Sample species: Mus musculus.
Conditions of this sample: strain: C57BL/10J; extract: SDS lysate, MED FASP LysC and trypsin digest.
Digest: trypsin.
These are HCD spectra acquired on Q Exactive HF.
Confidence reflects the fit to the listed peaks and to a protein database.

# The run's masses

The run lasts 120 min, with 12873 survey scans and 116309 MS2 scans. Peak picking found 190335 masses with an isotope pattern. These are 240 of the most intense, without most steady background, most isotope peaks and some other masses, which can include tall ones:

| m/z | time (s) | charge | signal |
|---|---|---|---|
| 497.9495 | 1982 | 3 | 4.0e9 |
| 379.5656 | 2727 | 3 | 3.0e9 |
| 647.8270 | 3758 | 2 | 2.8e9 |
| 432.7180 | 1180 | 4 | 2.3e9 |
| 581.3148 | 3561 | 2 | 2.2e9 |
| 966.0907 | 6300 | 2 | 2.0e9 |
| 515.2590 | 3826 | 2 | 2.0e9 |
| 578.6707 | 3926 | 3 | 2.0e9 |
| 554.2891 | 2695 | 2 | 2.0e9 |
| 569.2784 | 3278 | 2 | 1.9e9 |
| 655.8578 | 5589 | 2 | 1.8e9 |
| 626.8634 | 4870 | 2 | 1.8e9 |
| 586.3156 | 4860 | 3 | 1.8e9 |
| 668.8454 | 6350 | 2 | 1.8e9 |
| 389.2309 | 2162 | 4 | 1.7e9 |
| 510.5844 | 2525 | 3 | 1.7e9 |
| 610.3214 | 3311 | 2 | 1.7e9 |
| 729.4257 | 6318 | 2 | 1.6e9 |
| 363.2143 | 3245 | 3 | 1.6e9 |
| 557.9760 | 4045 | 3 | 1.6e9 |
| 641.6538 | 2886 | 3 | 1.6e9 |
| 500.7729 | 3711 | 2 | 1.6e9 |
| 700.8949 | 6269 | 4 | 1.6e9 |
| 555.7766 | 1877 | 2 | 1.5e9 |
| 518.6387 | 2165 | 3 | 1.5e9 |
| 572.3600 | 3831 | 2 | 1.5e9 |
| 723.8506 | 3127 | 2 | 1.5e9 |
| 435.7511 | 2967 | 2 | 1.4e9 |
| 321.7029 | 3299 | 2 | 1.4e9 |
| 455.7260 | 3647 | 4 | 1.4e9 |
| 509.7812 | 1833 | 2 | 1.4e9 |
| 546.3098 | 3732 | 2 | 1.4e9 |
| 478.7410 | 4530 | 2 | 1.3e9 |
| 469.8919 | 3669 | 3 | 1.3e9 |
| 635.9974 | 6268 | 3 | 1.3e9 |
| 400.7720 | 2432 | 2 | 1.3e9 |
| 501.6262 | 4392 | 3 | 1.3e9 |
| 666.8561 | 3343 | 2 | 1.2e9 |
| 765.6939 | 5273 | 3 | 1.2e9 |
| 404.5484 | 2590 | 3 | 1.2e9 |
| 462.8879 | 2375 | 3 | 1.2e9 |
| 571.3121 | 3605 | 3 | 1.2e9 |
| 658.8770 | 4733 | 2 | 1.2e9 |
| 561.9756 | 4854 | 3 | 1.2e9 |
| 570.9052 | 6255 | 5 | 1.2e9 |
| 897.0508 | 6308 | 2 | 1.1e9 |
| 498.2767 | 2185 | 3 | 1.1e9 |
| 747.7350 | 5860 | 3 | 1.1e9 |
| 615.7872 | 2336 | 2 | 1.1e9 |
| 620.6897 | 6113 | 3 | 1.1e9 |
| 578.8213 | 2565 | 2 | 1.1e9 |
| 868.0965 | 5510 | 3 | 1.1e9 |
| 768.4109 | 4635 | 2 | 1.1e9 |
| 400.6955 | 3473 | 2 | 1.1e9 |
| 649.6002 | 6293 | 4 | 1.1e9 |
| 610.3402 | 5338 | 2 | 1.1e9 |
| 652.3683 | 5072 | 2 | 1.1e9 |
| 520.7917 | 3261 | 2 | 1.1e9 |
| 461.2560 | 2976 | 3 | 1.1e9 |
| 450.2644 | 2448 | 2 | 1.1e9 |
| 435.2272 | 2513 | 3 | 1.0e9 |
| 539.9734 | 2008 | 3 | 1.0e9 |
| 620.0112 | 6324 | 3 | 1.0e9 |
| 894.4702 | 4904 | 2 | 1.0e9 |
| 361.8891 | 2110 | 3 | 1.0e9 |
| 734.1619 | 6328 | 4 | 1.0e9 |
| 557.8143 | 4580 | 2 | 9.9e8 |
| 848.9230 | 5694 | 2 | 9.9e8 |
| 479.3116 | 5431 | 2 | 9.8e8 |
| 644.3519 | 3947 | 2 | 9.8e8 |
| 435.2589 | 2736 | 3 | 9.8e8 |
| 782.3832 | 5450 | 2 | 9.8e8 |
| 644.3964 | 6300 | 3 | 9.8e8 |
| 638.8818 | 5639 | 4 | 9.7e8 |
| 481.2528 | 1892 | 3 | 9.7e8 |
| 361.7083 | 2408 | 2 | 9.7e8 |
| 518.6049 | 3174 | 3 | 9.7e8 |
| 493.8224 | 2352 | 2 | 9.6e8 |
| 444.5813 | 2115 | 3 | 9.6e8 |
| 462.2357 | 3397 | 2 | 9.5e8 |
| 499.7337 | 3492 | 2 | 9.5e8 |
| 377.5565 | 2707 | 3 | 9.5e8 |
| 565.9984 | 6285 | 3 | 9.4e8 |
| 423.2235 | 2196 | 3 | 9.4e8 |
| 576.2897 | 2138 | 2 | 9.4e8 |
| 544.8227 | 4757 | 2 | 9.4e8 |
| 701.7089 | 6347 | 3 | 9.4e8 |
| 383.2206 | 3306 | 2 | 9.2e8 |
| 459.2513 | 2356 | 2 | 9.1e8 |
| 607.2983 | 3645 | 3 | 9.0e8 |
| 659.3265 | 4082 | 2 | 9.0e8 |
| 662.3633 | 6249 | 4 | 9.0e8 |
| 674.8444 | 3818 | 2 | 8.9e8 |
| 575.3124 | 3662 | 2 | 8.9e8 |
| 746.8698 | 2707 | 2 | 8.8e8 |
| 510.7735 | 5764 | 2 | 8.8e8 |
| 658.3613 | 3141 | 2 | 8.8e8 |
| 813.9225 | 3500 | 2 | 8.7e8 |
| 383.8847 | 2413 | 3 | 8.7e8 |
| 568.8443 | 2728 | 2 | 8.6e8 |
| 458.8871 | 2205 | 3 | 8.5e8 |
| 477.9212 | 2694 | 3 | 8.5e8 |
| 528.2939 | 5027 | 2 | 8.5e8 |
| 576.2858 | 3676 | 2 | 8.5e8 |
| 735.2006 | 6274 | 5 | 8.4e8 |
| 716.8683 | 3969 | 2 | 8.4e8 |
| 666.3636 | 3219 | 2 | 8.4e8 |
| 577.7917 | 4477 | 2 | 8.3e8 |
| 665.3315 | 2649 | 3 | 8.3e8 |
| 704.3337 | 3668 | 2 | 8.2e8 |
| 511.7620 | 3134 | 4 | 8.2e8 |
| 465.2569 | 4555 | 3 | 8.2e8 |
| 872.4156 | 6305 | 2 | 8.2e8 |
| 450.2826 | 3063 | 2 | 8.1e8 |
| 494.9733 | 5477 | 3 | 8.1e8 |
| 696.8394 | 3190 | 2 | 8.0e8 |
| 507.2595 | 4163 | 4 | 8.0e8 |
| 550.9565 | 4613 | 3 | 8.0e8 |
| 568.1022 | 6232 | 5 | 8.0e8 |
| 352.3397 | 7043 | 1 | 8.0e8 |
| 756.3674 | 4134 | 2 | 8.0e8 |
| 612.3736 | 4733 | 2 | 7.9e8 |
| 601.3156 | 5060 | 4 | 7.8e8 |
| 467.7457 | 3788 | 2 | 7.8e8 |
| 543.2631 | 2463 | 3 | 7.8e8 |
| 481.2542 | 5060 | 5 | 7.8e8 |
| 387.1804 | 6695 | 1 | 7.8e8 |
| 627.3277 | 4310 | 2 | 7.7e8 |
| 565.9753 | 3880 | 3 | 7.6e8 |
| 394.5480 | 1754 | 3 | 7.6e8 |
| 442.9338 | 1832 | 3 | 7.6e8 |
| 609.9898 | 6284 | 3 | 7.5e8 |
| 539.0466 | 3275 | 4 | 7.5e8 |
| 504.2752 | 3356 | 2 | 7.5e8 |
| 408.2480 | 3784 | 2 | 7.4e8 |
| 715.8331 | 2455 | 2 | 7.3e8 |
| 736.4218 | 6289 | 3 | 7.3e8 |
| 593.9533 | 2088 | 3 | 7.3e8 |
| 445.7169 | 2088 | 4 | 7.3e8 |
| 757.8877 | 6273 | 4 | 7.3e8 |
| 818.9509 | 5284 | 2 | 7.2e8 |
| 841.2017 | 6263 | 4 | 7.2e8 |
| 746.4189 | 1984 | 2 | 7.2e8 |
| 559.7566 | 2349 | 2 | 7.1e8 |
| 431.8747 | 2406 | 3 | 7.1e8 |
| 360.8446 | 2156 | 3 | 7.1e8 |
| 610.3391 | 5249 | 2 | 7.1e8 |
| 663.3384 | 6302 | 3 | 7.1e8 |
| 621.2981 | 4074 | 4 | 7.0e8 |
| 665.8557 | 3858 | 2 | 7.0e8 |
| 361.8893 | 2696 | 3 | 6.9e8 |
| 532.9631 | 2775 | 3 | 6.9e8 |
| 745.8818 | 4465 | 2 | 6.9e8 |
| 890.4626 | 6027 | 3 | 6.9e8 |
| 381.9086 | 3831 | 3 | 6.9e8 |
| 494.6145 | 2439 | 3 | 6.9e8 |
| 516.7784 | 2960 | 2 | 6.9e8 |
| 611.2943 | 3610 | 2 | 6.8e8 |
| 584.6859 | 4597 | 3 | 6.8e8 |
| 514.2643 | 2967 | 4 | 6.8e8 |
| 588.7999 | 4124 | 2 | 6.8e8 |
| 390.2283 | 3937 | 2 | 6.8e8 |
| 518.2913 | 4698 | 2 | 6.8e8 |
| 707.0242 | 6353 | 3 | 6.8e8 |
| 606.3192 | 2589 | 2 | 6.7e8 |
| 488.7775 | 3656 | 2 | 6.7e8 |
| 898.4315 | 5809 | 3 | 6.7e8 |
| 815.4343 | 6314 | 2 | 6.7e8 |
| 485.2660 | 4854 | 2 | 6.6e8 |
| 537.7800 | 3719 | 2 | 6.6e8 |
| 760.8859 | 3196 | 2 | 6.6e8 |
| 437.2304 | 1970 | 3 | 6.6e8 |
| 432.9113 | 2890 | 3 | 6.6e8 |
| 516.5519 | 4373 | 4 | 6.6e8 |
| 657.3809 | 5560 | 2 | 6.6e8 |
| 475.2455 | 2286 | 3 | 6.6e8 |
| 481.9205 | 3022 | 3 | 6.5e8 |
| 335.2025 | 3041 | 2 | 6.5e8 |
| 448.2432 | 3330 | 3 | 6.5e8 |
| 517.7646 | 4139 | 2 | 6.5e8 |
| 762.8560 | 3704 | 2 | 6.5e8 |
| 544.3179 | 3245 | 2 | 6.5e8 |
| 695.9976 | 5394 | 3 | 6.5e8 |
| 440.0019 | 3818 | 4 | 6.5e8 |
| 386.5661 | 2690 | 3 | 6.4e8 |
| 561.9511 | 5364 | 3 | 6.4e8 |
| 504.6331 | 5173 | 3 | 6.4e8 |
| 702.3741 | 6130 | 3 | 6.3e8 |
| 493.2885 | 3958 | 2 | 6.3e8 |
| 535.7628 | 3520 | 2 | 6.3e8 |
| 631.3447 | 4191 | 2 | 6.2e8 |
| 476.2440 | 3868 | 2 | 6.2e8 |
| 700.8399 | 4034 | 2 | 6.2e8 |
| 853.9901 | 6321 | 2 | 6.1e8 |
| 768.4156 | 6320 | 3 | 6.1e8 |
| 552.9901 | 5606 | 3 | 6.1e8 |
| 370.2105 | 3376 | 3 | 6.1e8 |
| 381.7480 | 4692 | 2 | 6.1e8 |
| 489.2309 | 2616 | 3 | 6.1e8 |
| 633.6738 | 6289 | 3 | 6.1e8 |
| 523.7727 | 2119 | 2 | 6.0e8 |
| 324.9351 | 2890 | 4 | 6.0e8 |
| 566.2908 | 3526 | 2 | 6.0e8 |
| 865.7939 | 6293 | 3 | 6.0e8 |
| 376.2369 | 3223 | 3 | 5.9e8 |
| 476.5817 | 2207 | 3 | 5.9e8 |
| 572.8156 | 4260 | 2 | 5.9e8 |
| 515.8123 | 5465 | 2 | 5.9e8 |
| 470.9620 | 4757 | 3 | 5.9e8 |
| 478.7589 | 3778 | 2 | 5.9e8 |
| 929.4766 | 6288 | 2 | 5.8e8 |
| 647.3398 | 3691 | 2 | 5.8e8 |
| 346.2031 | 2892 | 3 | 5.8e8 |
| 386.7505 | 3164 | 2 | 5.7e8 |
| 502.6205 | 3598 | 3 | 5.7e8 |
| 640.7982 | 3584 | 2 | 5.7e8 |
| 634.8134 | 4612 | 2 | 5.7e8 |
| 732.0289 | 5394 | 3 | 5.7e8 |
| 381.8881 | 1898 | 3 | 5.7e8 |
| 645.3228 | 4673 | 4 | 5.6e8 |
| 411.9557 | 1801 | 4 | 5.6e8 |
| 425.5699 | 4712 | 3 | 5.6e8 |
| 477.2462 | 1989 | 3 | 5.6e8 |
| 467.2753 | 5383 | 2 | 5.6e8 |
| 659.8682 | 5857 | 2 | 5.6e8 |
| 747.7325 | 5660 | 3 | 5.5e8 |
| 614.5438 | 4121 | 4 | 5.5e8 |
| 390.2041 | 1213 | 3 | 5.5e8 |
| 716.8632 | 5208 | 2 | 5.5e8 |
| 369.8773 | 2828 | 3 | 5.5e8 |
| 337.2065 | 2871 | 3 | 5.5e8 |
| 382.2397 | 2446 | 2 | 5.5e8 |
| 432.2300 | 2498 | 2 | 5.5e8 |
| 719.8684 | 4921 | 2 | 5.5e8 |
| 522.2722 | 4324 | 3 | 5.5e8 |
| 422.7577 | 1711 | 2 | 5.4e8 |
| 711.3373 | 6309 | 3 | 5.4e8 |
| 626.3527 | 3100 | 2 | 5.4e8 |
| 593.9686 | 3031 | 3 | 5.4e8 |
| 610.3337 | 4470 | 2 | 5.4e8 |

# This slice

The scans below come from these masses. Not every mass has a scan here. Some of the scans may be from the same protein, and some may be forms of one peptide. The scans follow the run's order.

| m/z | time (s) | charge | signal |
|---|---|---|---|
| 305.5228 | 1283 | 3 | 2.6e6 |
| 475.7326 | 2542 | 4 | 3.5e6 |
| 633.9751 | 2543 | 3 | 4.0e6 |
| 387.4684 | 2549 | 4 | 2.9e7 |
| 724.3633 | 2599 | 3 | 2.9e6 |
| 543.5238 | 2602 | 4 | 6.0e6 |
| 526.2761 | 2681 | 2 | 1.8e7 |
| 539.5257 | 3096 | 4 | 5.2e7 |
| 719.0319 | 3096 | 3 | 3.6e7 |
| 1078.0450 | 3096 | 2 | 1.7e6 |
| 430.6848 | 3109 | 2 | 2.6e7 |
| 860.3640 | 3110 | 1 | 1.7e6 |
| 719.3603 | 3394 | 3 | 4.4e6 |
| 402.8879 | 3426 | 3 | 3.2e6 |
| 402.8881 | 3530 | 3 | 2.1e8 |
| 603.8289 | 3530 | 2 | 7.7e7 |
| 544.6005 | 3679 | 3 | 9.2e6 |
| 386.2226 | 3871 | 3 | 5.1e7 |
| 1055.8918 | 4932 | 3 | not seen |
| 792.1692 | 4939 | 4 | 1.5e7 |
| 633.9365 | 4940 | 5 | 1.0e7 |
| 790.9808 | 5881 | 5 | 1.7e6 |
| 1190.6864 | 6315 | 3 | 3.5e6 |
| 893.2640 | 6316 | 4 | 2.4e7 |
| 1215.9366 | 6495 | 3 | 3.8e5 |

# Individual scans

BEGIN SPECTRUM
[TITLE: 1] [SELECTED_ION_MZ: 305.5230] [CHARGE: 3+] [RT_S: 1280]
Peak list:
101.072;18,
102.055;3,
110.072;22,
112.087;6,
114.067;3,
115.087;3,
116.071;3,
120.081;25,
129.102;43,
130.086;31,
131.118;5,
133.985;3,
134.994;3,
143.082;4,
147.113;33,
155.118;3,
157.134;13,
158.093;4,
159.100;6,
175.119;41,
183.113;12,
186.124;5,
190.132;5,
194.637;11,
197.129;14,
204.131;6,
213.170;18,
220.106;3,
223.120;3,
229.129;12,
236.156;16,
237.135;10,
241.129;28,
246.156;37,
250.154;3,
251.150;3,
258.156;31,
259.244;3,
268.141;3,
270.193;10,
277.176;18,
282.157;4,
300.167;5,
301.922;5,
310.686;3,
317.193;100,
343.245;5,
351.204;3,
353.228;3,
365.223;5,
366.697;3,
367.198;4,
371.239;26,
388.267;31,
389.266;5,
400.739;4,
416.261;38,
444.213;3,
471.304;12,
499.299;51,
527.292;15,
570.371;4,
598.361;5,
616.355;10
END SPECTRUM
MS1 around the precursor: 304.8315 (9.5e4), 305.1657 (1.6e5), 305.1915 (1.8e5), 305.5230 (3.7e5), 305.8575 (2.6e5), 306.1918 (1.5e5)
Proposed sequence: TRLQVAAR 99%
Protein: Electrogenic aspartate/glutamate antiporter SLC25A12, mitochondrial (Slc25a12, Q8BH59) (or a close relative)
Fragment ions:
101.072,imm Q
112.087,imm R-NH3
115.087,internal-AA-CO
143.082,internal-AA
158.093,y1-NH3
159.100,y3(2+)
175.119,y1
186.124,b3(2+)
229.129,y2-NH3
241.129,b2-NH3
246.156,y2
250.154,b4(2+)
258.156,b2
270.193,internal-RL
300.167,y3-NH3
317.193,y3
343.245,a3
353.228,b3-H2O
371.239,b3
416.261,y4
471.304,a4
499.299,b4
527.292,y5-NH3
570.371,a5
598.361,b5

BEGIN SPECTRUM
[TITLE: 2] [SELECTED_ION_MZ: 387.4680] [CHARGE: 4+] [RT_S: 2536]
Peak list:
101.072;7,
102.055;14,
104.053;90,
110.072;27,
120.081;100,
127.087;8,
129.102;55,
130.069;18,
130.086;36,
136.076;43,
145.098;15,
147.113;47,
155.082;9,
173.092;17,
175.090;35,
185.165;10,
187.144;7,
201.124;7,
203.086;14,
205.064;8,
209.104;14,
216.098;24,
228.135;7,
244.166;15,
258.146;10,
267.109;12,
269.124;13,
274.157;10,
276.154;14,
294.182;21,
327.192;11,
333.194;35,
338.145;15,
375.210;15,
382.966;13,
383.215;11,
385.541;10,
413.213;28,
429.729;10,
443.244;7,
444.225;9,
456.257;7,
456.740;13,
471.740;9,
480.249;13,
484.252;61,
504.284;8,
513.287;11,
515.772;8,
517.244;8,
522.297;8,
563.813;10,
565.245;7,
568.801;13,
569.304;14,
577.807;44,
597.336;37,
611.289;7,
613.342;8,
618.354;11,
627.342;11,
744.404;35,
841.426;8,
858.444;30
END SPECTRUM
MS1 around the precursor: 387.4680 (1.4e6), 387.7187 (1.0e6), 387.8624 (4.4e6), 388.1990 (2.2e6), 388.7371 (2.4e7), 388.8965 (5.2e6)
Proposed sequence: ERIGHRYIEVFK 99%
Protein: Heterogeneous nuclear ribonucleoprotein F (Hnrnpf, Q9Z2X1)
Fragment ions:
102.055,a1
110.072,imm H
120.081,imm F
129.102,y1-H2O
130.086,y1-NH3
136.076,imm Y
147.113,y1
269.124,b2-NH3
294.182,y2
375.210,b6(2+)
382.966,p-H2O(4+)
383.215,p-NH3(4+)
385.541,b9(3+)
456.257,b4
456.740,b7(2+)
504.284,y4-H2O
513.287,b8(2+)
522.297,y4
568.801,b9-H2O(2+)
569.304,b9-H2O(2+) isotope
577.807,b9(2+)
618.354,y5-NH3
627.342,b10(2+)

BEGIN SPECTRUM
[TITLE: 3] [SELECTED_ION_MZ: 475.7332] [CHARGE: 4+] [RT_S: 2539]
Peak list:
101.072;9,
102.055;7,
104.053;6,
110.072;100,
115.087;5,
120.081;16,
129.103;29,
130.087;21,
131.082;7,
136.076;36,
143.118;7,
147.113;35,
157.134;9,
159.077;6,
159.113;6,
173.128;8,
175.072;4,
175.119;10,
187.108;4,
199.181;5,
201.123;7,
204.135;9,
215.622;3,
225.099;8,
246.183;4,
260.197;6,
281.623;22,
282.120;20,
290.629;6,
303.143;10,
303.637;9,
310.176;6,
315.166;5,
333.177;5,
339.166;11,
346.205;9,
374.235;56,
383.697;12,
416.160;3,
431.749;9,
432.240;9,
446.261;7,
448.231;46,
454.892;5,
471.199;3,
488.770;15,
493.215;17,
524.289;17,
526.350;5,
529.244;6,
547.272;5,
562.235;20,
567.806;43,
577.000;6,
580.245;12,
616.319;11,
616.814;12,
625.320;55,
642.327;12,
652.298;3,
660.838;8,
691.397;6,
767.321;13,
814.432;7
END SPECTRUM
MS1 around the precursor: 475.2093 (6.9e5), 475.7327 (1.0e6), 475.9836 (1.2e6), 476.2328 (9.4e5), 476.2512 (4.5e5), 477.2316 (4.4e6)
Proposed sequence: HSGPNSADSANDGFVRLR 99%
Protein: Heterogeneous nuclear ribonucleoprotein F (Hnrnpf, Q9Z2X1)
Fragment ions:
110.072,imm H
120.081,imm F
131.082,internal-SA-CO
159.077,internal-SA
175.119,y1
225.099,b2
281.623,b6-H2O(2+)
282.120,b3
290.629,b6(2+)
374.235,y6(2+)
431.749,y7(2+)
488.770,y8(2+)
493.215,b5
524.289,y9(2+)
526.350,y4-NH3
562.235,b6-H2O
567.806,y10(2+)
580.245,b6
616.319,y11-H2O(2+)
625.320,y11(2+)
660.838,y12(2+)

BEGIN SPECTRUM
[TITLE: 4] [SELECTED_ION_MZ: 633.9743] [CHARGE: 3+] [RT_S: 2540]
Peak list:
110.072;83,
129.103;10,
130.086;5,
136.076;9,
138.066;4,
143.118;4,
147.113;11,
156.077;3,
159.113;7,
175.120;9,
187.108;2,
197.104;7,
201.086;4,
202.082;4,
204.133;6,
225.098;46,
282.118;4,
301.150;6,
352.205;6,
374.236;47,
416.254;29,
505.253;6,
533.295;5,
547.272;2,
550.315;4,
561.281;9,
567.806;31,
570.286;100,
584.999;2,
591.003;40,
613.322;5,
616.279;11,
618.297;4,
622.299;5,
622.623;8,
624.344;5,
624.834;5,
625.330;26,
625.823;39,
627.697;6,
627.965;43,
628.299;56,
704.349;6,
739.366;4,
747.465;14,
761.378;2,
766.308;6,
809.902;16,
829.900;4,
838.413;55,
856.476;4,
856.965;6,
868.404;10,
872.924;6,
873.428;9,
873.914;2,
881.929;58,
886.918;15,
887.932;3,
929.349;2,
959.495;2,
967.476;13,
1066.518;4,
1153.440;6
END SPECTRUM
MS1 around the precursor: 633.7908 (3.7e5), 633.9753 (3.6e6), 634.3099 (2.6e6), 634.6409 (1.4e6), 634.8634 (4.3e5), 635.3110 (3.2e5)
Same neutral mass as scan 3, in a different charge state and at about the same time. The peaks in common include that scan's b2, b3, y1, y6(2+) and y10(2+).
Proposed sequence: HSGPNSADSANDGFVRLR 99%
Protein: Heterogeneous nuclear ribonucleoprotein F (Hnrnpf, Q9Z2X1)
Fragment ions:
110.072,imm H
175.120,y1
197.104,a2
202.082,internal-NS
225.098,b2
282.118,b3
374.236,y6(2+)
567.806,y10(2+)
627.965,p-H2O(3+)
628.299,p-NH3(3+)
704.349,y13(2+)
747.465,y6
761.378,y14(2+)
766.308,b8
809.902,y15(2+)
829.900,y16-NH3(2+)
838.413,y16(2+)
872.924,y17-H2O(2+)
873.428,y17-H2O(2+) isotope
881.929,y17(2+)

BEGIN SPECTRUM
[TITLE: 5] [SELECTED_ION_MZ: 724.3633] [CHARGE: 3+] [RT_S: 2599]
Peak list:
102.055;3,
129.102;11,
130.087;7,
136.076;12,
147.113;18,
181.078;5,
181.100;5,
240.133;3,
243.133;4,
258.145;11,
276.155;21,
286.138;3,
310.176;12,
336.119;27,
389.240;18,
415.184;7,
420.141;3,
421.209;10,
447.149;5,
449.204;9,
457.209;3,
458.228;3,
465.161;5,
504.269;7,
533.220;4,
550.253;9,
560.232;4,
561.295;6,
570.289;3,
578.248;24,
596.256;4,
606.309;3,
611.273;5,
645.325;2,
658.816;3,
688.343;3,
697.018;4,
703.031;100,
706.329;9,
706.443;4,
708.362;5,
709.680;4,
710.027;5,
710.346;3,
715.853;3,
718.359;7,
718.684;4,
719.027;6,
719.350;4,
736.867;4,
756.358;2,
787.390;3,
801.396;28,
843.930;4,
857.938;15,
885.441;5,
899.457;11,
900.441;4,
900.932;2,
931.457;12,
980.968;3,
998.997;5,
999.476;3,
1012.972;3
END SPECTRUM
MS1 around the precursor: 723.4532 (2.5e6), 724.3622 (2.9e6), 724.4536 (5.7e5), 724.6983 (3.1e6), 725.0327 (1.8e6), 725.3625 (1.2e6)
Proposed sequence: TRMQNQRGTGSVVGELM(ox)YK 90%
Protein: Electrogenic aspartate/glutamate antiporter SLC25A12, mitochondrial (Slc25a12, Q8BH59)
Fragment ions:
102.055,imm E
129.102,y1-H2O
130.087,y1-NH3
136.076,imm Y
147.113,y1
286.138,internal-VGE
310.176,y2
457.209,y3
458.228,b7(2+)
570.289,y4
658.816,b12(2+)
703.031,p-CH4SO(3+)
708.362,b13(2+)
718.359,p-H2O(3+)
718.684,p-NH3(3+)
736.867,b14(2+)
756.358,y6
801.396,b15(2+)
857.938,b16(2+)
931.457,b17(2+)
1012.972,b18(2+)

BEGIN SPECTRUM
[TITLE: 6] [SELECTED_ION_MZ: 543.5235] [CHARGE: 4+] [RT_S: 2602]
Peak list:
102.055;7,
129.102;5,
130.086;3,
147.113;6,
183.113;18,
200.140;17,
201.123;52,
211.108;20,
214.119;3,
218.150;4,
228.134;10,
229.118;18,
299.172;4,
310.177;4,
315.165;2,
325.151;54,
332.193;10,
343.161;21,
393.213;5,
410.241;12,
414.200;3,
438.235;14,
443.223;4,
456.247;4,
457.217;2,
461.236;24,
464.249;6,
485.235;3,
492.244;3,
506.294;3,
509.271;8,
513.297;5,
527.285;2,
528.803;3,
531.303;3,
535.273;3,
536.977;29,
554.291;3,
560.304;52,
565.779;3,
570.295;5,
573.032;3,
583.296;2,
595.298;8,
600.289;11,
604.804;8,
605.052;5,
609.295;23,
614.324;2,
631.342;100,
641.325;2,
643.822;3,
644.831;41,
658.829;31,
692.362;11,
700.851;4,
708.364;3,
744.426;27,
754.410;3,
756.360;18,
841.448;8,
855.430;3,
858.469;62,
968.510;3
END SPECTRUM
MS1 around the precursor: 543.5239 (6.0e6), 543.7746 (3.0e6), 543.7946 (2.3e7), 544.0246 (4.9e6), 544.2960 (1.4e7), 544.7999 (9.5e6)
Same neutral mass as scan 5, at another charge and at about the same time. Recurring here: that scan's b12(2+), b13(2+), y1, y2, y3, y4 and y6.
Proposed sequence: TRMQNQRGTGSVVGELM(ox)YK 90%
Protein: Electrogenic aspartate/glutamate antiporter SLC25A12, mitochondrial (Slc25a12, Q8BH59)
Fragment ions:
102.055,imm E
129.102,y1-H2O
130.086,y1-NH3
147.113,y1
310.177,y2
393.213,y3-CH4SO
457.217,y3
506.294,y4-CH4SO
565.779,b10(2+)
570.295,y4
600.289,b11-H2O(2+)
609.295,b11(2+)
658.829,b12(2+)
692.362,y6-CH4SO
708.364,b13(2+)
756.360,y6
855.430,y7
Probably mixed in: EVNLAVENAK, 2+, precursor 543.80. Ions: y2 218.150, b2 229.118, y3 332.193, b3 343.161, b4 456.247, y4 461.236, b5 527.285, y5 560.304, y6 631.342, y7 744.426, y8 858.469

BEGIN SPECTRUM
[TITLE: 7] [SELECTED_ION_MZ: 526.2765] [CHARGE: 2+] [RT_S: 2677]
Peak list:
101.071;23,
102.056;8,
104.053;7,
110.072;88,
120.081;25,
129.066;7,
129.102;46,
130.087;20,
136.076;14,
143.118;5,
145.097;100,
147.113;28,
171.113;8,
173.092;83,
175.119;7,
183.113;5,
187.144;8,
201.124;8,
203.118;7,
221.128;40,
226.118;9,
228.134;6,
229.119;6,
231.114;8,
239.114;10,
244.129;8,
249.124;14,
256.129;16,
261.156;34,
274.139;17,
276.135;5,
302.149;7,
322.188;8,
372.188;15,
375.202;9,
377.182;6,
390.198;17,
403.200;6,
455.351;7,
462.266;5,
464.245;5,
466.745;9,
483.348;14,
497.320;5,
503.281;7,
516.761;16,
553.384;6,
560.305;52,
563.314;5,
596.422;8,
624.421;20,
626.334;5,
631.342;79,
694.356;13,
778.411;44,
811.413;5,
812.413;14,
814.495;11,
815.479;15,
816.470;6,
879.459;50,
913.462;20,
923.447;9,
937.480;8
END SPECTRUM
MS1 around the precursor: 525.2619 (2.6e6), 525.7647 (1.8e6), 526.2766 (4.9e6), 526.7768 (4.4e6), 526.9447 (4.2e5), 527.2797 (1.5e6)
Proposed sequence: TATFAGIENK 99%
Protein: Electrogenic aspartate/glutamate antiporter SLC25A12, mitochondrial (Slc25a12, Q8BH59)
Fragment ions:
101.071,internal-AG-CO
102.056,imm E
120.081,imm F
129.066,internal-AG
129.102,y1-H2O
130.087,y1-NH3
143.118,internal-GI-CO
145.097,a2
147.113,y1
171.113,internal-GI
173.092,b2
221.128,internal-TF-CO
231.114,internal-TF-H2O
244.129,y2-NH3
249.124,internal-TF
256.129,b3-H2O
261.156,y2
274.139,b3
276.135,internal-FAG
372.188,y3-H2O
377.182,internal-TFAG
390.198,y3
403.200,b4-H2O
466.745,y9-H2O(2+)
503.281,y4
560.305,y5
631.342,y6
778.411,y7
879.459,y8

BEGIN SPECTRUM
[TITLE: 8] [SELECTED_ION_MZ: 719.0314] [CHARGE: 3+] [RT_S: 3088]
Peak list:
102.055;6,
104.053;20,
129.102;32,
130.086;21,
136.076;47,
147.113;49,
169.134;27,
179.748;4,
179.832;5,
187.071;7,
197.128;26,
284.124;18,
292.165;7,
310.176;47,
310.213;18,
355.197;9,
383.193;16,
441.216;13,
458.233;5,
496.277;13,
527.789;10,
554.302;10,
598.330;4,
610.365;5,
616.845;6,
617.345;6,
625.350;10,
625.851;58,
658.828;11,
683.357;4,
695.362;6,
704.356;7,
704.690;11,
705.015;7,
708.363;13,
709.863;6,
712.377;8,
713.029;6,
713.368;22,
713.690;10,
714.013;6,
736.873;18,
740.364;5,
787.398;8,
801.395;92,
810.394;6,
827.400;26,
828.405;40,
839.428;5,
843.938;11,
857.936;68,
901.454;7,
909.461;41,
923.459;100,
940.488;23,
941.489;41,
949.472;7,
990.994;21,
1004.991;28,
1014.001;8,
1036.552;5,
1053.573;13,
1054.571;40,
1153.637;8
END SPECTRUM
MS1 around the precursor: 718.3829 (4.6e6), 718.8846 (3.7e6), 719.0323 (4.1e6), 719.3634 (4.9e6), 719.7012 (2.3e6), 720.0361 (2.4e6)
Against scan 6, this peptide measures about 15.99 Da lighter. Recurring here: that scan's b12(2+), b13(2+), y1 and y2. Shifted by that mass: that scan's y3 to 441.216, y4 to 554.302, y6 to 740.364, y7 to 839.428.
Proposed sequence: TRMQNQRGTGSVVGELMYK 99%
Protein: Electrogenic aspartate/glutamate antiporter SLC25A12, mitochondrial (Slc25a12, Q8BH59)
Fragment ions:
102.055,imm E
104.053,imm M
129.102,y1-H2O
130.086,y1-NH3
136.076,imm Y
147.113,y1
187.071,internal-GE
292.165,y2-H2O
310.176,y2
441.216,y3
458.233,b7(2+)
554.302,y4
658.828,b12(2+)
708.363,b13(2+)
713.029,p-H2O(3+)
736.873,b14(2+)
740.364,y6
801.395,b15(2+)
839.428,y7
857.936,b16(2+)
923.459,b17(2+)
949.472,y17(2+)
1004.991,b18(2+)

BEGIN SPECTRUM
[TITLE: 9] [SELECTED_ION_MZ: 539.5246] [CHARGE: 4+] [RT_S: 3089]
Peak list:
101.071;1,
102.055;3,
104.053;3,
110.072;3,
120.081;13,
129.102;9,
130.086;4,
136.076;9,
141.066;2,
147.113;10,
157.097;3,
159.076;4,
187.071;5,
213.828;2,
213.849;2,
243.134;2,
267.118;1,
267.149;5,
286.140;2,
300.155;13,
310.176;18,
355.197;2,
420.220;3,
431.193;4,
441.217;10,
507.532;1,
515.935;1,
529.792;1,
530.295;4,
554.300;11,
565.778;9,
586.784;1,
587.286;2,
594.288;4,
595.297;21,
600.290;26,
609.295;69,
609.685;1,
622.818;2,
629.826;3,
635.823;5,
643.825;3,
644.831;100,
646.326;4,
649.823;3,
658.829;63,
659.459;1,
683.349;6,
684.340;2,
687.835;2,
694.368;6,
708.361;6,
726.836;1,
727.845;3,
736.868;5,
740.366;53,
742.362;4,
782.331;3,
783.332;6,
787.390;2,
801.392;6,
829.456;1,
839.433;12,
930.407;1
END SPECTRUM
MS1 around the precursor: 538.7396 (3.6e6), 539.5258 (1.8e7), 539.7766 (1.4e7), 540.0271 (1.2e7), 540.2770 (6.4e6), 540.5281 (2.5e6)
The same neutral mass as scan 8, at another charge and at about the same time. The peaks in common include scan 8's b14(2+), b15(2+), y1, y2, y3, y4, y6 and y7.
Proposed sequence: TRMQNQRGTGSVVGELMYK 99%
Protein: Electrogenic aspartate/glutamate antiporter SLC25A12, mitochondrial (Slc25a12, Q8BH59)
Fragment ions:
101.071,imm Q
102.055,imm E
104.053,imm M
129.102,y1-H2O
130.086,y1-NH3
136.076,imm Y
141.066,internal-GT-H2O
147.113,y1
157.097,internal-VG
159.076,internal-GT
187.071,internal-GE
243.134,internal-EL
286.140,internal-VGE
300.155,internal-GEL
310.176,y2
420.220,y7(2+)
431.193,internal-GELM
441.217,y3
554.300,y4
565.778,b10(2+)
600.290,b11-H2O(2+)
609.295,b11(2+)
649.823,b12-H2O(2+)
658.829,b12(2+)
683.349,y5
708.361,b13(2+)
736.868,b14(2+)
740.366,y6
801.392,b15(2+)
839.433,y7

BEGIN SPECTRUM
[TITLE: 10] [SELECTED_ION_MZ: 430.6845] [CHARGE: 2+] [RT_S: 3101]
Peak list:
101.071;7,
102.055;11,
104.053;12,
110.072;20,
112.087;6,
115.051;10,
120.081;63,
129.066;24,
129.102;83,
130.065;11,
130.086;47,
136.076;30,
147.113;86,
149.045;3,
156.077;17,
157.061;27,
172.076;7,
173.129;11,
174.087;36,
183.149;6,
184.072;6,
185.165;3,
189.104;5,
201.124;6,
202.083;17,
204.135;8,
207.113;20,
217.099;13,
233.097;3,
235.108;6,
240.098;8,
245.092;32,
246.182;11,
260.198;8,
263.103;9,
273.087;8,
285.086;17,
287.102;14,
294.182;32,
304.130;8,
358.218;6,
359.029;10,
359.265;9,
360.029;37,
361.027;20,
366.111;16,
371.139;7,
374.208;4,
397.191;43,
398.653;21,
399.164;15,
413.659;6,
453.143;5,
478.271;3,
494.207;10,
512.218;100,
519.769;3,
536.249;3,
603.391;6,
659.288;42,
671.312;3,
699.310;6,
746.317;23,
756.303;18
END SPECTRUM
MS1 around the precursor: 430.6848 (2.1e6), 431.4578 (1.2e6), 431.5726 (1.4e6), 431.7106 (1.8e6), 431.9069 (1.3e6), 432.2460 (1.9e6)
Proposed sequence: NSFDCFK 99%
Protein: Electrogenic aspartate/glutamate antiporter SLC25A12, mitochondrial (Slc25a12, Q8BH59) (or a close relative)
Fragment ions:
120.081,imm F
129.102,y1-H2O
130.086,y1-NH3
147.113,y1
174.087,a2
184.072,b2-H2O
202.083,b2
207.113,internal-SF-CO
217.099,internal-SF-H2O
235.108,internal-SF
263.103,internal-FD
294.182,y2
366.111,internal-FDC
397.191,y3
453.143,internal-SFDC
494.207,y4-H2O
512.218,y4
659.288,y5
746.317,y6

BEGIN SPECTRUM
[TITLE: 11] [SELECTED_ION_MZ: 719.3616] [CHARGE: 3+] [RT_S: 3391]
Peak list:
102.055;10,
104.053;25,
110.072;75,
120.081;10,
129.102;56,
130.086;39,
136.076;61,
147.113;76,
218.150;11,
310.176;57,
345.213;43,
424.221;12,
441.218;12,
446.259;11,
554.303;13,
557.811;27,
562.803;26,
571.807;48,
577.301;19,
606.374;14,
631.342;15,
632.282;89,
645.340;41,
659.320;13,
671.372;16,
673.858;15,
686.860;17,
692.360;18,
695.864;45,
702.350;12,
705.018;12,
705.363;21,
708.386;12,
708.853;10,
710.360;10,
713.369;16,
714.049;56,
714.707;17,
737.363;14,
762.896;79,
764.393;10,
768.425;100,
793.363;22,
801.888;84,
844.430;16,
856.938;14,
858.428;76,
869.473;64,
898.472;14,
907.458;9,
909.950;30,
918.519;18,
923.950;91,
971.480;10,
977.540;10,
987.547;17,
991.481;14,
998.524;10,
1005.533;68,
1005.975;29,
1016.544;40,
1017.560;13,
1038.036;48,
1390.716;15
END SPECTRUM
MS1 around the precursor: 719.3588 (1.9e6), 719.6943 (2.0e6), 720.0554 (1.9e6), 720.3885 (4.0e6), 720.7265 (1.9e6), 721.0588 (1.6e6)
Relative to scan 8, this peptide measures about 0.99 Da heavier. Recurring here: that scan's y1, y2, y3 and y4. Shifted by that mass, divided by the ion's charge: that scan's b12(2+) to 659.320, b13(2+) to 708.853, b14(2+) to 737.363, b15(2+) to 801.888, b16(2+) to 858.428.
Proposed sequence: TRMQN(deam)QRGTGSVVGELMYK 90%
Protein: Electrogenic aspartate/glutamate antiporter SLC25A12, mitochondrial (Slc25a12, Q8BH59)
Fragment ions:
102.055,imm E
104.053,imm M
129.102,y1-H2O
130.086,y1-NH3
136.076,imm Y
147.113,y1
310.176,y2
441.218,y3
554.303,y4
632.282,b5
659.320,b12(2+)
708.853,b13(2+)
737.363,b14(2+)
762.896,y14(2+)
801.888,b15(2+)
858.428,b16(2+)
923.950,b17(2+)

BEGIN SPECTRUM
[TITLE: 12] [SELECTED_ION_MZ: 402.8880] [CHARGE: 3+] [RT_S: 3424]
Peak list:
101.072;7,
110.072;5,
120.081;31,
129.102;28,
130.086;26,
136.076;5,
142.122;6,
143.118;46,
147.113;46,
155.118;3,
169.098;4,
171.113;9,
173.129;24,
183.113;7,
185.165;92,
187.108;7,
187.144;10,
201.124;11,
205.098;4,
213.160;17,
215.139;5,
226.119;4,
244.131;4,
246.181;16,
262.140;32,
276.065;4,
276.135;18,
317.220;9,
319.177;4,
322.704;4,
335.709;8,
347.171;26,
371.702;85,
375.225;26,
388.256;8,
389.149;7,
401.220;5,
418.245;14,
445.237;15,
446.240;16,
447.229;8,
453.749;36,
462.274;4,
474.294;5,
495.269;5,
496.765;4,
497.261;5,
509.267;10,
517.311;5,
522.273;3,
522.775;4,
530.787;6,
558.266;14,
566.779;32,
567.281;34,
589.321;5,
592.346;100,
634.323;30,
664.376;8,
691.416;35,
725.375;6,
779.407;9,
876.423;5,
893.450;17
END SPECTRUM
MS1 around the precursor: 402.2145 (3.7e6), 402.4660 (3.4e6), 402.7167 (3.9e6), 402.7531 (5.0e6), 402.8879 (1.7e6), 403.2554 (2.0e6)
Proposed sequence: LTVNDFVRDK 99%
Protein: Electrogenic aspartate/glutamate antiporter SLC25A12, mitochondrial (Slc25a12, Q8BH59) (or a close relative)
Fragment ions:
120.081,imm F
129.102,y1-H2O
130.086,y1-NH3
147.113,y1
187.144,a2
215.139,b2
244.131,y2-H2O
262.140,y2
401.220,y3-NH3
418.245,y3
447.229,y7(2+)
496.765,y8(2+)
497.261,y8(2+) isotope
517.311,y4
664.376,y5
779.407,y6
876.423,y7-NH3
893.450,y7

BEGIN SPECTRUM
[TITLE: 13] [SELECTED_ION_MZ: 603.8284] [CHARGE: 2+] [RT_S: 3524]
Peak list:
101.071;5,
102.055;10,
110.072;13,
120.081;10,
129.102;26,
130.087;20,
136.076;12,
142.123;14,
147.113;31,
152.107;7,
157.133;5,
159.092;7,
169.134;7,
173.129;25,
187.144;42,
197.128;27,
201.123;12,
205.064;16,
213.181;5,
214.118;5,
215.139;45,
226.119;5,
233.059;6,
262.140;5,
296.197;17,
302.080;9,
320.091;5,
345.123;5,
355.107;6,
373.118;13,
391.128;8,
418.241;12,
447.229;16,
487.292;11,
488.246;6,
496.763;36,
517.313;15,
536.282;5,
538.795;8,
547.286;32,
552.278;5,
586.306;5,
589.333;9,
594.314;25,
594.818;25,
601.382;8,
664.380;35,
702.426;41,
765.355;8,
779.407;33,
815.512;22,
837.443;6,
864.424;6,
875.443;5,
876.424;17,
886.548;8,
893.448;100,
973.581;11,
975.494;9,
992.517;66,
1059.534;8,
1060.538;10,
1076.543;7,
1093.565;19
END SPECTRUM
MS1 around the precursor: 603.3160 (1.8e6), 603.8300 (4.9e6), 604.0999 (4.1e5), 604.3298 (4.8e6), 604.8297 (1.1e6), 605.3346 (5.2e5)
Same neutral mass as scan 12, at another charge, but 2 min later. Recurring here: that scan's y2, y3, y4, y5, y6, y7, y7(2+) and y8(2+).
Proposed sequence: LTVNDFVRDK 99%
Protein: Electrogenic aspartate/glutamate antiporter SLC25A12, mitochondrial (Slc25a12, Q8BH59) (or a close relative)
Fragment ions:
120.081,imm F
129.102,y1-H2O
130.087,y1-NH3
147.113,y1
173.129,internal-TV-CO
187.144,a2
197.128,b2-H2O
201.123,internal-TV
214.118,internal-VN
215.139,b2
262.140,y2
296.197,b3-H2O
418.241,y3
447.229,y7(2+)
488.246,y8-NH3(2+)
496.763,y8(2+)
517.313,y4
547.286,y9(2+)
594.818,p-H2O(2+)
664.380,y5
779.407,y6
875.443,y7-H2O
876.424,y7-NH3
893.448,y7
975.494,y8-NH3
992.517,y8
1060.538,b9
1076.543,y9-NH3
1093.565,y9

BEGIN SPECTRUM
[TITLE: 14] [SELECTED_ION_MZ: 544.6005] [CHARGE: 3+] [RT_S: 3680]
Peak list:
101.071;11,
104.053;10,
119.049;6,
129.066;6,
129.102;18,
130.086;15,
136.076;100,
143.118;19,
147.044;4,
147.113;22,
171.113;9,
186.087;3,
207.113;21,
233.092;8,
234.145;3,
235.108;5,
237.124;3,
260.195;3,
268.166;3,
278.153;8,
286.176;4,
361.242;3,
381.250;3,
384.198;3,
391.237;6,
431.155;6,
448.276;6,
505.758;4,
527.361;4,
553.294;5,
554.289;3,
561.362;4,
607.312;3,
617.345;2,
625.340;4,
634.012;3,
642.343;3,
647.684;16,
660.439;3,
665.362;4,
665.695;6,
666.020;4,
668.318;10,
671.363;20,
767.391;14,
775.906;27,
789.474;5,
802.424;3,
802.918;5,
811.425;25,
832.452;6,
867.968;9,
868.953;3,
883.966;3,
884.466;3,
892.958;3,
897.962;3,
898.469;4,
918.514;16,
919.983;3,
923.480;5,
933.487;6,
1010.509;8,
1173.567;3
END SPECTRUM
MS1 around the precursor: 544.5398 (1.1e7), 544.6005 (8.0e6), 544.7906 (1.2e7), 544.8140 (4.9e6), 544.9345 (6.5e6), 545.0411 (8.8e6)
Proposed sequence: AGQTTYSGVVDCFRK 99%
Protein: Electrogenic aspartate/glutamate antiporter SLC25A12, mitochondrial (Slc25a12, Q8BH59)
Fragment ions:
101.071,a2
129.066,b2
129.102,y1-H2O
130.086,y1-NH3
136.076,imm Y
147.113,y1
384.198,y6(2+)
505.758,y9(2+)
553.294,y4
668.318,y5
767.391,y6
923.480,y8
1010.509,y9
1173.567,y10

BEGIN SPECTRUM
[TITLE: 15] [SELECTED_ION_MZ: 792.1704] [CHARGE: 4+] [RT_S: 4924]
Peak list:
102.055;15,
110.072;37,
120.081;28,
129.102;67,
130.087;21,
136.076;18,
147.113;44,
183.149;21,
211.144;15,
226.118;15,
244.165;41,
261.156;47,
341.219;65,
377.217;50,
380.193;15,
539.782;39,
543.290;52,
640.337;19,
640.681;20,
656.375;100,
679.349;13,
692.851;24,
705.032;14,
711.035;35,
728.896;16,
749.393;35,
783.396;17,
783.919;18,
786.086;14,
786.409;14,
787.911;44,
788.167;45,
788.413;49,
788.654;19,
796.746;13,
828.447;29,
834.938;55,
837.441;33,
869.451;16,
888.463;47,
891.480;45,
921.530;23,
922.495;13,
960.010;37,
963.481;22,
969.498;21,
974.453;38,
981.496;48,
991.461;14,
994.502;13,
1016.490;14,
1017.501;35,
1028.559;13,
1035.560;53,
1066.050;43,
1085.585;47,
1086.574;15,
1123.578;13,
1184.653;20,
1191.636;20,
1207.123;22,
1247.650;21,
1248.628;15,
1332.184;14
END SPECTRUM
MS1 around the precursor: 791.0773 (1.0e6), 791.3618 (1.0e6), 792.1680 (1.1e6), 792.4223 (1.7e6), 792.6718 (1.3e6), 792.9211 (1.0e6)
Proposed sequence: SRIADLPPANPDHIGGYRLATATFAGIENK 90%
Protein: Electrogenic aspartate/glutamate antiporter SLC25A12, mitochondrial (Slc25a12, Q8BH59)
Fragment ions:
102.055,imm E
110.072,imm H
120.081,imm F
129.102,y1-H2O
130.087,y1-NH3
136.076,imm Y
147.113,y1
183.149,internal-LP-CO
211.144,internal-LP
261.156,y2
377.217,b7(2+)
380.193,internal-PPAN
543.290,b5
640.337,y18(3+)
656.375,b6
692.851,b13(2+)
711.035,y20(3+)
749.393,b14(2+)
787.911,p-NH3(4+)
788.167,p-NH3(4+) isotope
788.413,p-NH3(4+) 2nd isotope
796.746,b23(3+)
834.938,y16(2+)
837.441,y24(3+)
869.451,b25(3+)
888.463,b26(3+)
891.480,y17(2+)
921.530,b9
960.010,y18(2+)
1035.560,b10
1066.050,y20(2+)
1207.123,y23(2+)
1247.650,b12
1332.184,b26(2+)

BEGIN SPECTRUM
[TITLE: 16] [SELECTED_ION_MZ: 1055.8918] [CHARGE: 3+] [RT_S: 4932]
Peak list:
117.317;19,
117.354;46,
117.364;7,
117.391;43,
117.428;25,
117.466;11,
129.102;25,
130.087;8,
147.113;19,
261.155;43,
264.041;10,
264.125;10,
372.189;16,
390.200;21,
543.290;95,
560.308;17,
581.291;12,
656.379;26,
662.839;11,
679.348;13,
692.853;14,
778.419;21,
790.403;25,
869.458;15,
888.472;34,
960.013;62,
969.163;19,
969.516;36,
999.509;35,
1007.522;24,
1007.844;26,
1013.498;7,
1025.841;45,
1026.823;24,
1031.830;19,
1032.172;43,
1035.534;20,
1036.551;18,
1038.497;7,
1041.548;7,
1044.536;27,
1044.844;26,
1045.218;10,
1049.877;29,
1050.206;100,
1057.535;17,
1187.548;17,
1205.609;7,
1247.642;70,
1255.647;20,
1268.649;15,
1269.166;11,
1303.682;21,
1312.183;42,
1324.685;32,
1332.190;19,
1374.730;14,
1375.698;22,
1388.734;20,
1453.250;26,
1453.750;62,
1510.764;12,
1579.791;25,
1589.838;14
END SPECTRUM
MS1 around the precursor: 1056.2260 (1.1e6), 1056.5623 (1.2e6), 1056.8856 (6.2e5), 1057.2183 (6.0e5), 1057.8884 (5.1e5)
The same neutral mass as scan 15, at another charge and at about the same time. Shared peaks include scan 15's b5, b6, b12, b13(2+), b26(2+), y1, y2 and y18(2+).
Proposed sequence: SRIADLPPANPDHIGGYRLATATFAGIENK 90%
Protein: Electrogenic aspartate/glutamate antiporter SLC25A12, mitochondrial (Slc25a12, Q8BH59)
Fragment ions:
129.102,y1-H2O
130.087,y1-NH3
147.113,y1
261.155,y2
372.189,y3-H2O
390.200,y3
543.290,b5
560.308,y5
656.379,b6
692.853,b13(2+)
778.419,y7
960.013,y18(2+)
1049.877,p-H2O(3+)
1050.206,p-NH3(3+)
1057.535,y20-NH3(2+)
1247.642,b12
1255.647,y24(2+)
1303.682,b25(2+)
1312.183,y25(2+)
1332.190,b26(2+)
1374.730,y13-NH3
1388.734,b27(2+)
1453.250,b28(2+)
1453.750,b28(2+) isotope

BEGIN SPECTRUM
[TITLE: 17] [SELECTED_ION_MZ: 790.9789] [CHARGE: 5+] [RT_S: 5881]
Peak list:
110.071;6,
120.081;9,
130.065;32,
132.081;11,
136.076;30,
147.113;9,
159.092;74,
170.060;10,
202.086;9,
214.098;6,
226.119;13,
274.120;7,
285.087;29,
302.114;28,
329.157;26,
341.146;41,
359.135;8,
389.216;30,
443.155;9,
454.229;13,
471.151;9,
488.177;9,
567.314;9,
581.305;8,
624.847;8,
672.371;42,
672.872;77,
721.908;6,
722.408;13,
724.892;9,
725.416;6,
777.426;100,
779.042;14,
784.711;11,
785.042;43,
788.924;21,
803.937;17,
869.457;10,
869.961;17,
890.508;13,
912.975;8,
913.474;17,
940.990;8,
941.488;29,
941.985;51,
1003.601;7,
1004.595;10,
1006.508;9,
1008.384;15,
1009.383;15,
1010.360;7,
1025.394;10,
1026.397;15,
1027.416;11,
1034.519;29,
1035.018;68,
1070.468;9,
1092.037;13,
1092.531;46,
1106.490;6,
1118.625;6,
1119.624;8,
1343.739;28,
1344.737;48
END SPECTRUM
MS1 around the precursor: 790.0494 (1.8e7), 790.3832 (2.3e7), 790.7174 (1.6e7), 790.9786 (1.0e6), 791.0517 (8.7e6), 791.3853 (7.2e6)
Proposed sequence: unidentified

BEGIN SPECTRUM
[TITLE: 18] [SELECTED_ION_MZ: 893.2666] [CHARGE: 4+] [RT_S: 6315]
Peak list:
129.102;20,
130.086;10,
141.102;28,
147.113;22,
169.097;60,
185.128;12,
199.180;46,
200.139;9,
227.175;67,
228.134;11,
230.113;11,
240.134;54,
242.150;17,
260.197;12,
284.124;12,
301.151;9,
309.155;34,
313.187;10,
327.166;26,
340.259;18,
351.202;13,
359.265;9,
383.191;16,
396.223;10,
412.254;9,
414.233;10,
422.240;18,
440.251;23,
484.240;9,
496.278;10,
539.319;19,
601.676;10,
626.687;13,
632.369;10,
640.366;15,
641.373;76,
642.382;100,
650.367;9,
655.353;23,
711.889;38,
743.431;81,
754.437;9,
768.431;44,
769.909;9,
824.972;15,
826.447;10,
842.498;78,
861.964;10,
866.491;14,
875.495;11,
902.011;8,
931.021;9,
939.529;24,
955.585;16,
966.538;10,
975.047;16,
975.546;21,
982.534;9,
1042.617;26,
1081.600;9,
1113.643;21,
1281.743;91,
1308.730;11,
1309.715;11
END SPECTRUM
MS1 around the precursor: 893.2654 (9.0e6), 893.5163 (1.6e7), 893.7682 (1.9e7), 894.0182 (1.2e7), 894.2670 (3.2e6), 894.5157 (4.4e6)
Proposed sequence: LLLADENGRVGGINLLTAGALAGVPAASLVTPADVIK 99%
Protein: Electrogenic aspartate/glutamate antiporter SLC25A12, mitochondrial (Slc25a12, Q8BH59)
Fragment ions:
129.102,y1-H2O
130.086,y1-NH3
141.102,internal-PA-CO
147.113,y1
169.097,internal-PA
185.128,internal-LA
199.180,a2
200.139,internal-IN-CO
227.175,b2
228.134,internal-IN
230.113,internal-TAG
240.134,internal-PAA
242.150,internal-GAL
260.197,y2
284.124,internal-PAD
301.151,internal-TAGA
313.187,internal-AGAL
327.166,internal-PAAS
340.259,b3
359.265,y3
383.191,internal-PADV
440.251,internal-PAASL
496.278,internal-PADVI
539.319,internal-PAASLV
632.369,y13-H2O(2+)
641.373,y13(2+)
642.382,y6
711.889,b14(2+)
743.431,y7
768.431,b15(2+)
824.972,b16(2+)
842.498,y8
866.491,b17-H2O(2+)
875.495,b17(2+)
902.011,b18-H2O(2+)
931.021,b19-NH3(2+)
939.529,b19(2+)
955.585,y9
966.538,b20-NH3(2+)
975.047,b20(2+)
975.546,b20(2+) isotope
982.534,b9
1042.617,y10
1081.600,b10
1113.643,y11
1281.743,y13
1308.730,b13

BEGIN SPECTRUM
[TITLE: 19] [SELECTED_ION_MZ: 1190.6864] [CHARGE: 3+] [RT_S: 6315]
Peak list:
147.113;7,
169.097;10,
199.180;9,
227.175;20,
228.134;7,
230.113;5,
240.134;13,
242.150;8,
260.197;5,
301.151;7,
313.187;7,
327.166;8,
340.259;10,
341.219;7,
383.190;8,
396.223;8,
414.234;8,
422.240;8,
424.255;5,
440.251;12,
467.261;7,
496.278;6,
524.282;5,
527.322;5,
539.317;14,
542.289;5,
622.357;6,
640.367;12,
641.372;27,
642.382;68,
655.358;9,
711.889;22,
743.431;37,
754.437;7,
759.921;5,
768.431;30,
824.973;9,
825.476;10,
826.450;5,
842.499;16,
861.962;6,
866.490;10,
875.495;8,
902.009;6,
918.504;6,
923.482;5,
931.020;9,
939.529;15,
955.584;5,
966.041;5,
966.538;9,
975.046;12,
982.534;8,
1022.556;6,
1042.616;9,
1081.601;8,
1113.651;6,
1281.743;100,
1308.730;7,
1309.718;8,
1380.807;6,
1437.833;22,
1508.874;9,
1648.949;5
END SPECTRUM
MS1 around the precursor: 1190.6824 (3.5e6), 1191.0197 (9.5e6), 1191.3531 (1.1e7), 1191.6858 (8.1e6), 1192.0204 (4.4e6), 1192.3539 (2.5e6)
Same neutral mass as scan 18, in a different charge state and at about the same time. The peaks in common include that scan's y6, y7, y8, y9, y10, y11, y13 and y13(2+).
Proposed sequence: LLLADENGRVGGINLLTAGALAGVPAASLVTPADVIK 99%
Protein: Electrogenic aspartate/glutamate antiporter SLC25A12, mitochondrial (Slc25a12, Q8BH59)
Fragment ions:
147.113,y1
169.097,internal-PA
199.180,a2
227.175,b2
228.134,internal-IN
230.113,internal-TAG
240.134,internal-PAA
242.150,internal-GAL
260.197,y2
301.151,internal-TAGA
313.187,internal-AGAL
327.166,internal-PAAS
340.259,b3
341.219,internal-INL
383.190,internal-PADV
440.251,internal-PAASL
496.278,internal-PADVI
527.322,y5-H2O
539.317,internal-PAASLV
641.372,y13(2+)
642.382,y6
711.889,b14(2+)
743.431,y7
759.921,b15-NH3(2+)
768.431,b15(2+)
824.973,b16(2+)
825.476,y8-NH3
842.499,y8
866.490,b17-H2O(2+)
875.495,b17(2+)
902.009,b18-H2O(2+)
931.020,b19-NH3(2+)
939.529,b19(2+)
955.584,y9
966.041,b20-H2O(2+)
966.538,b20-NH3(2+)
975.046,b20(2+)
982.534,b9
1042.616,y10
1081.601,b10
1113.651,y11
1281.743,y13
1308.730,b13
1380.807,y14
1437.833,y15
1508.874,y16
1648.949,b16

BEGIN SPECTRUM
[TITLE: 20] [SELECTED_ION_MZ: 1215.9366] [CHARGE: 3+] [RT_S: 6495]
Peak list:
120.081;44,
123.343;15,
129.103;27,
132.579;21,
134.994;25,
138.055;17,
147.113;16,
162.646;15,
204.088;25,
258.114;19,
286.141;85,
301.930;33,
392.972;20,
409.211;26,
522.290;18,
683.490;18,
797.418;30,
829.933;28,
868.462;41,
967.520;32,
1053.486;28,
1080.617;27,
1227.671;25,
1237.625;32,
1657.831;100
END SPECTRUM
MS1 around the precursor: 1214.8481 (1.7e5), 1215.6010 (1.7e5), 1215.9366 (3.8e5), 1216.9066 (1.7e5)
Proposed sequence: DGLISYQEFLAFESVLCAPDSMFIVAFQLFDK picked at isotope +2 90%
Protein: Electrogenic aspartate/glutamate antiporter SLC25A12, mitochondrial (Slc25a12, Q8BH59)
Fragment ions:
120.081,imm F
129.103,y1-H2O
147.113,y1
286.141,b3
409.211,y3
522.290,y4
797.418,y6
868.462,y7
967.520,y8
1053.486,b9
1080.617,y9
1227.671,y10
1237.625,b11
1657.831,y14

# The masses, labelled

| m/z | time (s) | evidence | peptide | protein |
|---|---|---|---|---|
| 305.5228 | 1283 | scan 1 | TRLQVAAR | Slc25a12 (or a close relative) |
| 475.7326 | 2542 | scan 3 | HSGPNSADSANDGFVRLR | Hnrnpf |
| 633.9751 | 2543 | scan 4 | HSGPNSADSANDGFVRLR | Hnrnpf |
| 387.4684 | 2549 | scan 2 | ERIGHRYIEVFK | Hnrnpf |
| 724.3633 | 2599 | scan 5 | TRMQNQRGTGSVVGELM(ox)YK | Slc25a12 |
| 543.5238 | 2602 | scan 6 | TRMQNQRGTGSVVGELM(ox)YK | Slc25a12 |
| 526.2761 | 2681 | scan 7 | TATFAGIENK | Slc25a12 |
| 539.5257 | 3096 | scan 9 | TRMQNQRGTGSVVGELMYK | Slc25a12 |
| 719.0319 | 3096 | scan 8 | TRMQNQRGTGSVVGELMYK | Slc25a12 |
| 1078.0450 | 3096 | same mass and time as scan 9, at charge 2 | TRMQNQRGTGSVVGELMYK | Slc25a12 |
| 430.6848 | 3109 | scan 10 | NSFDCFK | Slc25a12 (or a close relative) |
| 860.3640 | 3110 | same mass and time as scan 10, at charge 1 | NSFDCFK | Slc25a12 (or a close relative) |
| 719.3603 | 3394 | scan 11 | TRMQN(deam)QRGTGSVVGELMYK | Slc25a12 |
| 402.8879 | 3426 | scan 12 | LTVNDFVRDK | Slc25a12 (or a close relative) |
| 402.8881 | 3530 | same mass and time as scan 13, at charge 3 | LTVNDFVRDK | Slc25a12 (or a close relative) |
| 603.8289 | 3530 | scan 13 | LTVNDFVRDK | Slc25a12 (or a close relative) |
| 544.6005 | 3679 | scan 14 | AGQTTYSGVVDCFRK | Slc25a12 |
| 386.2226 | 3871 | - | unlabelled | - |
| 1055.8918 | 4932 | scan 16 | SRIADLPPANPDHIGGYRLATATFAGIENK | Slc25a12 |
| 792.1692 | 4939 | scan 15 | SRIADLPPANPDHIGGYRLATATFAGIENK | Slc25a12 |
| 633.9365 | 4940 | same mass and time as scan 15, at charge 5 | SRIADLPPANPDHIGGYRLATATFAGIENK | Slc25a12 |
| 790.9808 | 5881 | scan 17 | unlabelled | - |
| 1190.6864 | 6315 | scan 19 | LLLADENGRVGGINLLTAGALAGVPAASLVTPADVIK | Slc25a12 |
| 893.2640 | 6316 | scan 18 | LLLADENGRVGGINLLTAGALAGVPAASLVTPADVIK | Slc25a12 |
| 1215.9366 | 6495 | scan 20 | DGLISYQEFLAFESVLCAPDSMFIVAFQLFDK picked at isotope +2 | Slc25a12 |

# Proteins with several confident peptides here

- Scans 1, 5, 6, 7, 8, 9, 10, 11, 12, 13, 14, 15, 16, 18, 19 and 20: 9 peptides of Electrogenic aspartate/glutamate antiporter SLC25A12, mitochondrial (Slc25a12, Q8BH59). These scans cover residues 69-100, 352-377, 407-416, 507-566 and 623-652 of its 677 residues. 3 of the peptides could also come from a close relative.
- Scans 2, 3 and 4: 2 peptides of Heterogeneous nuclear ribonucleoprotein F (Hnrnpf, Q9Z2X1). These scans cover residues 99-116 and 174-185 of its 415 residues.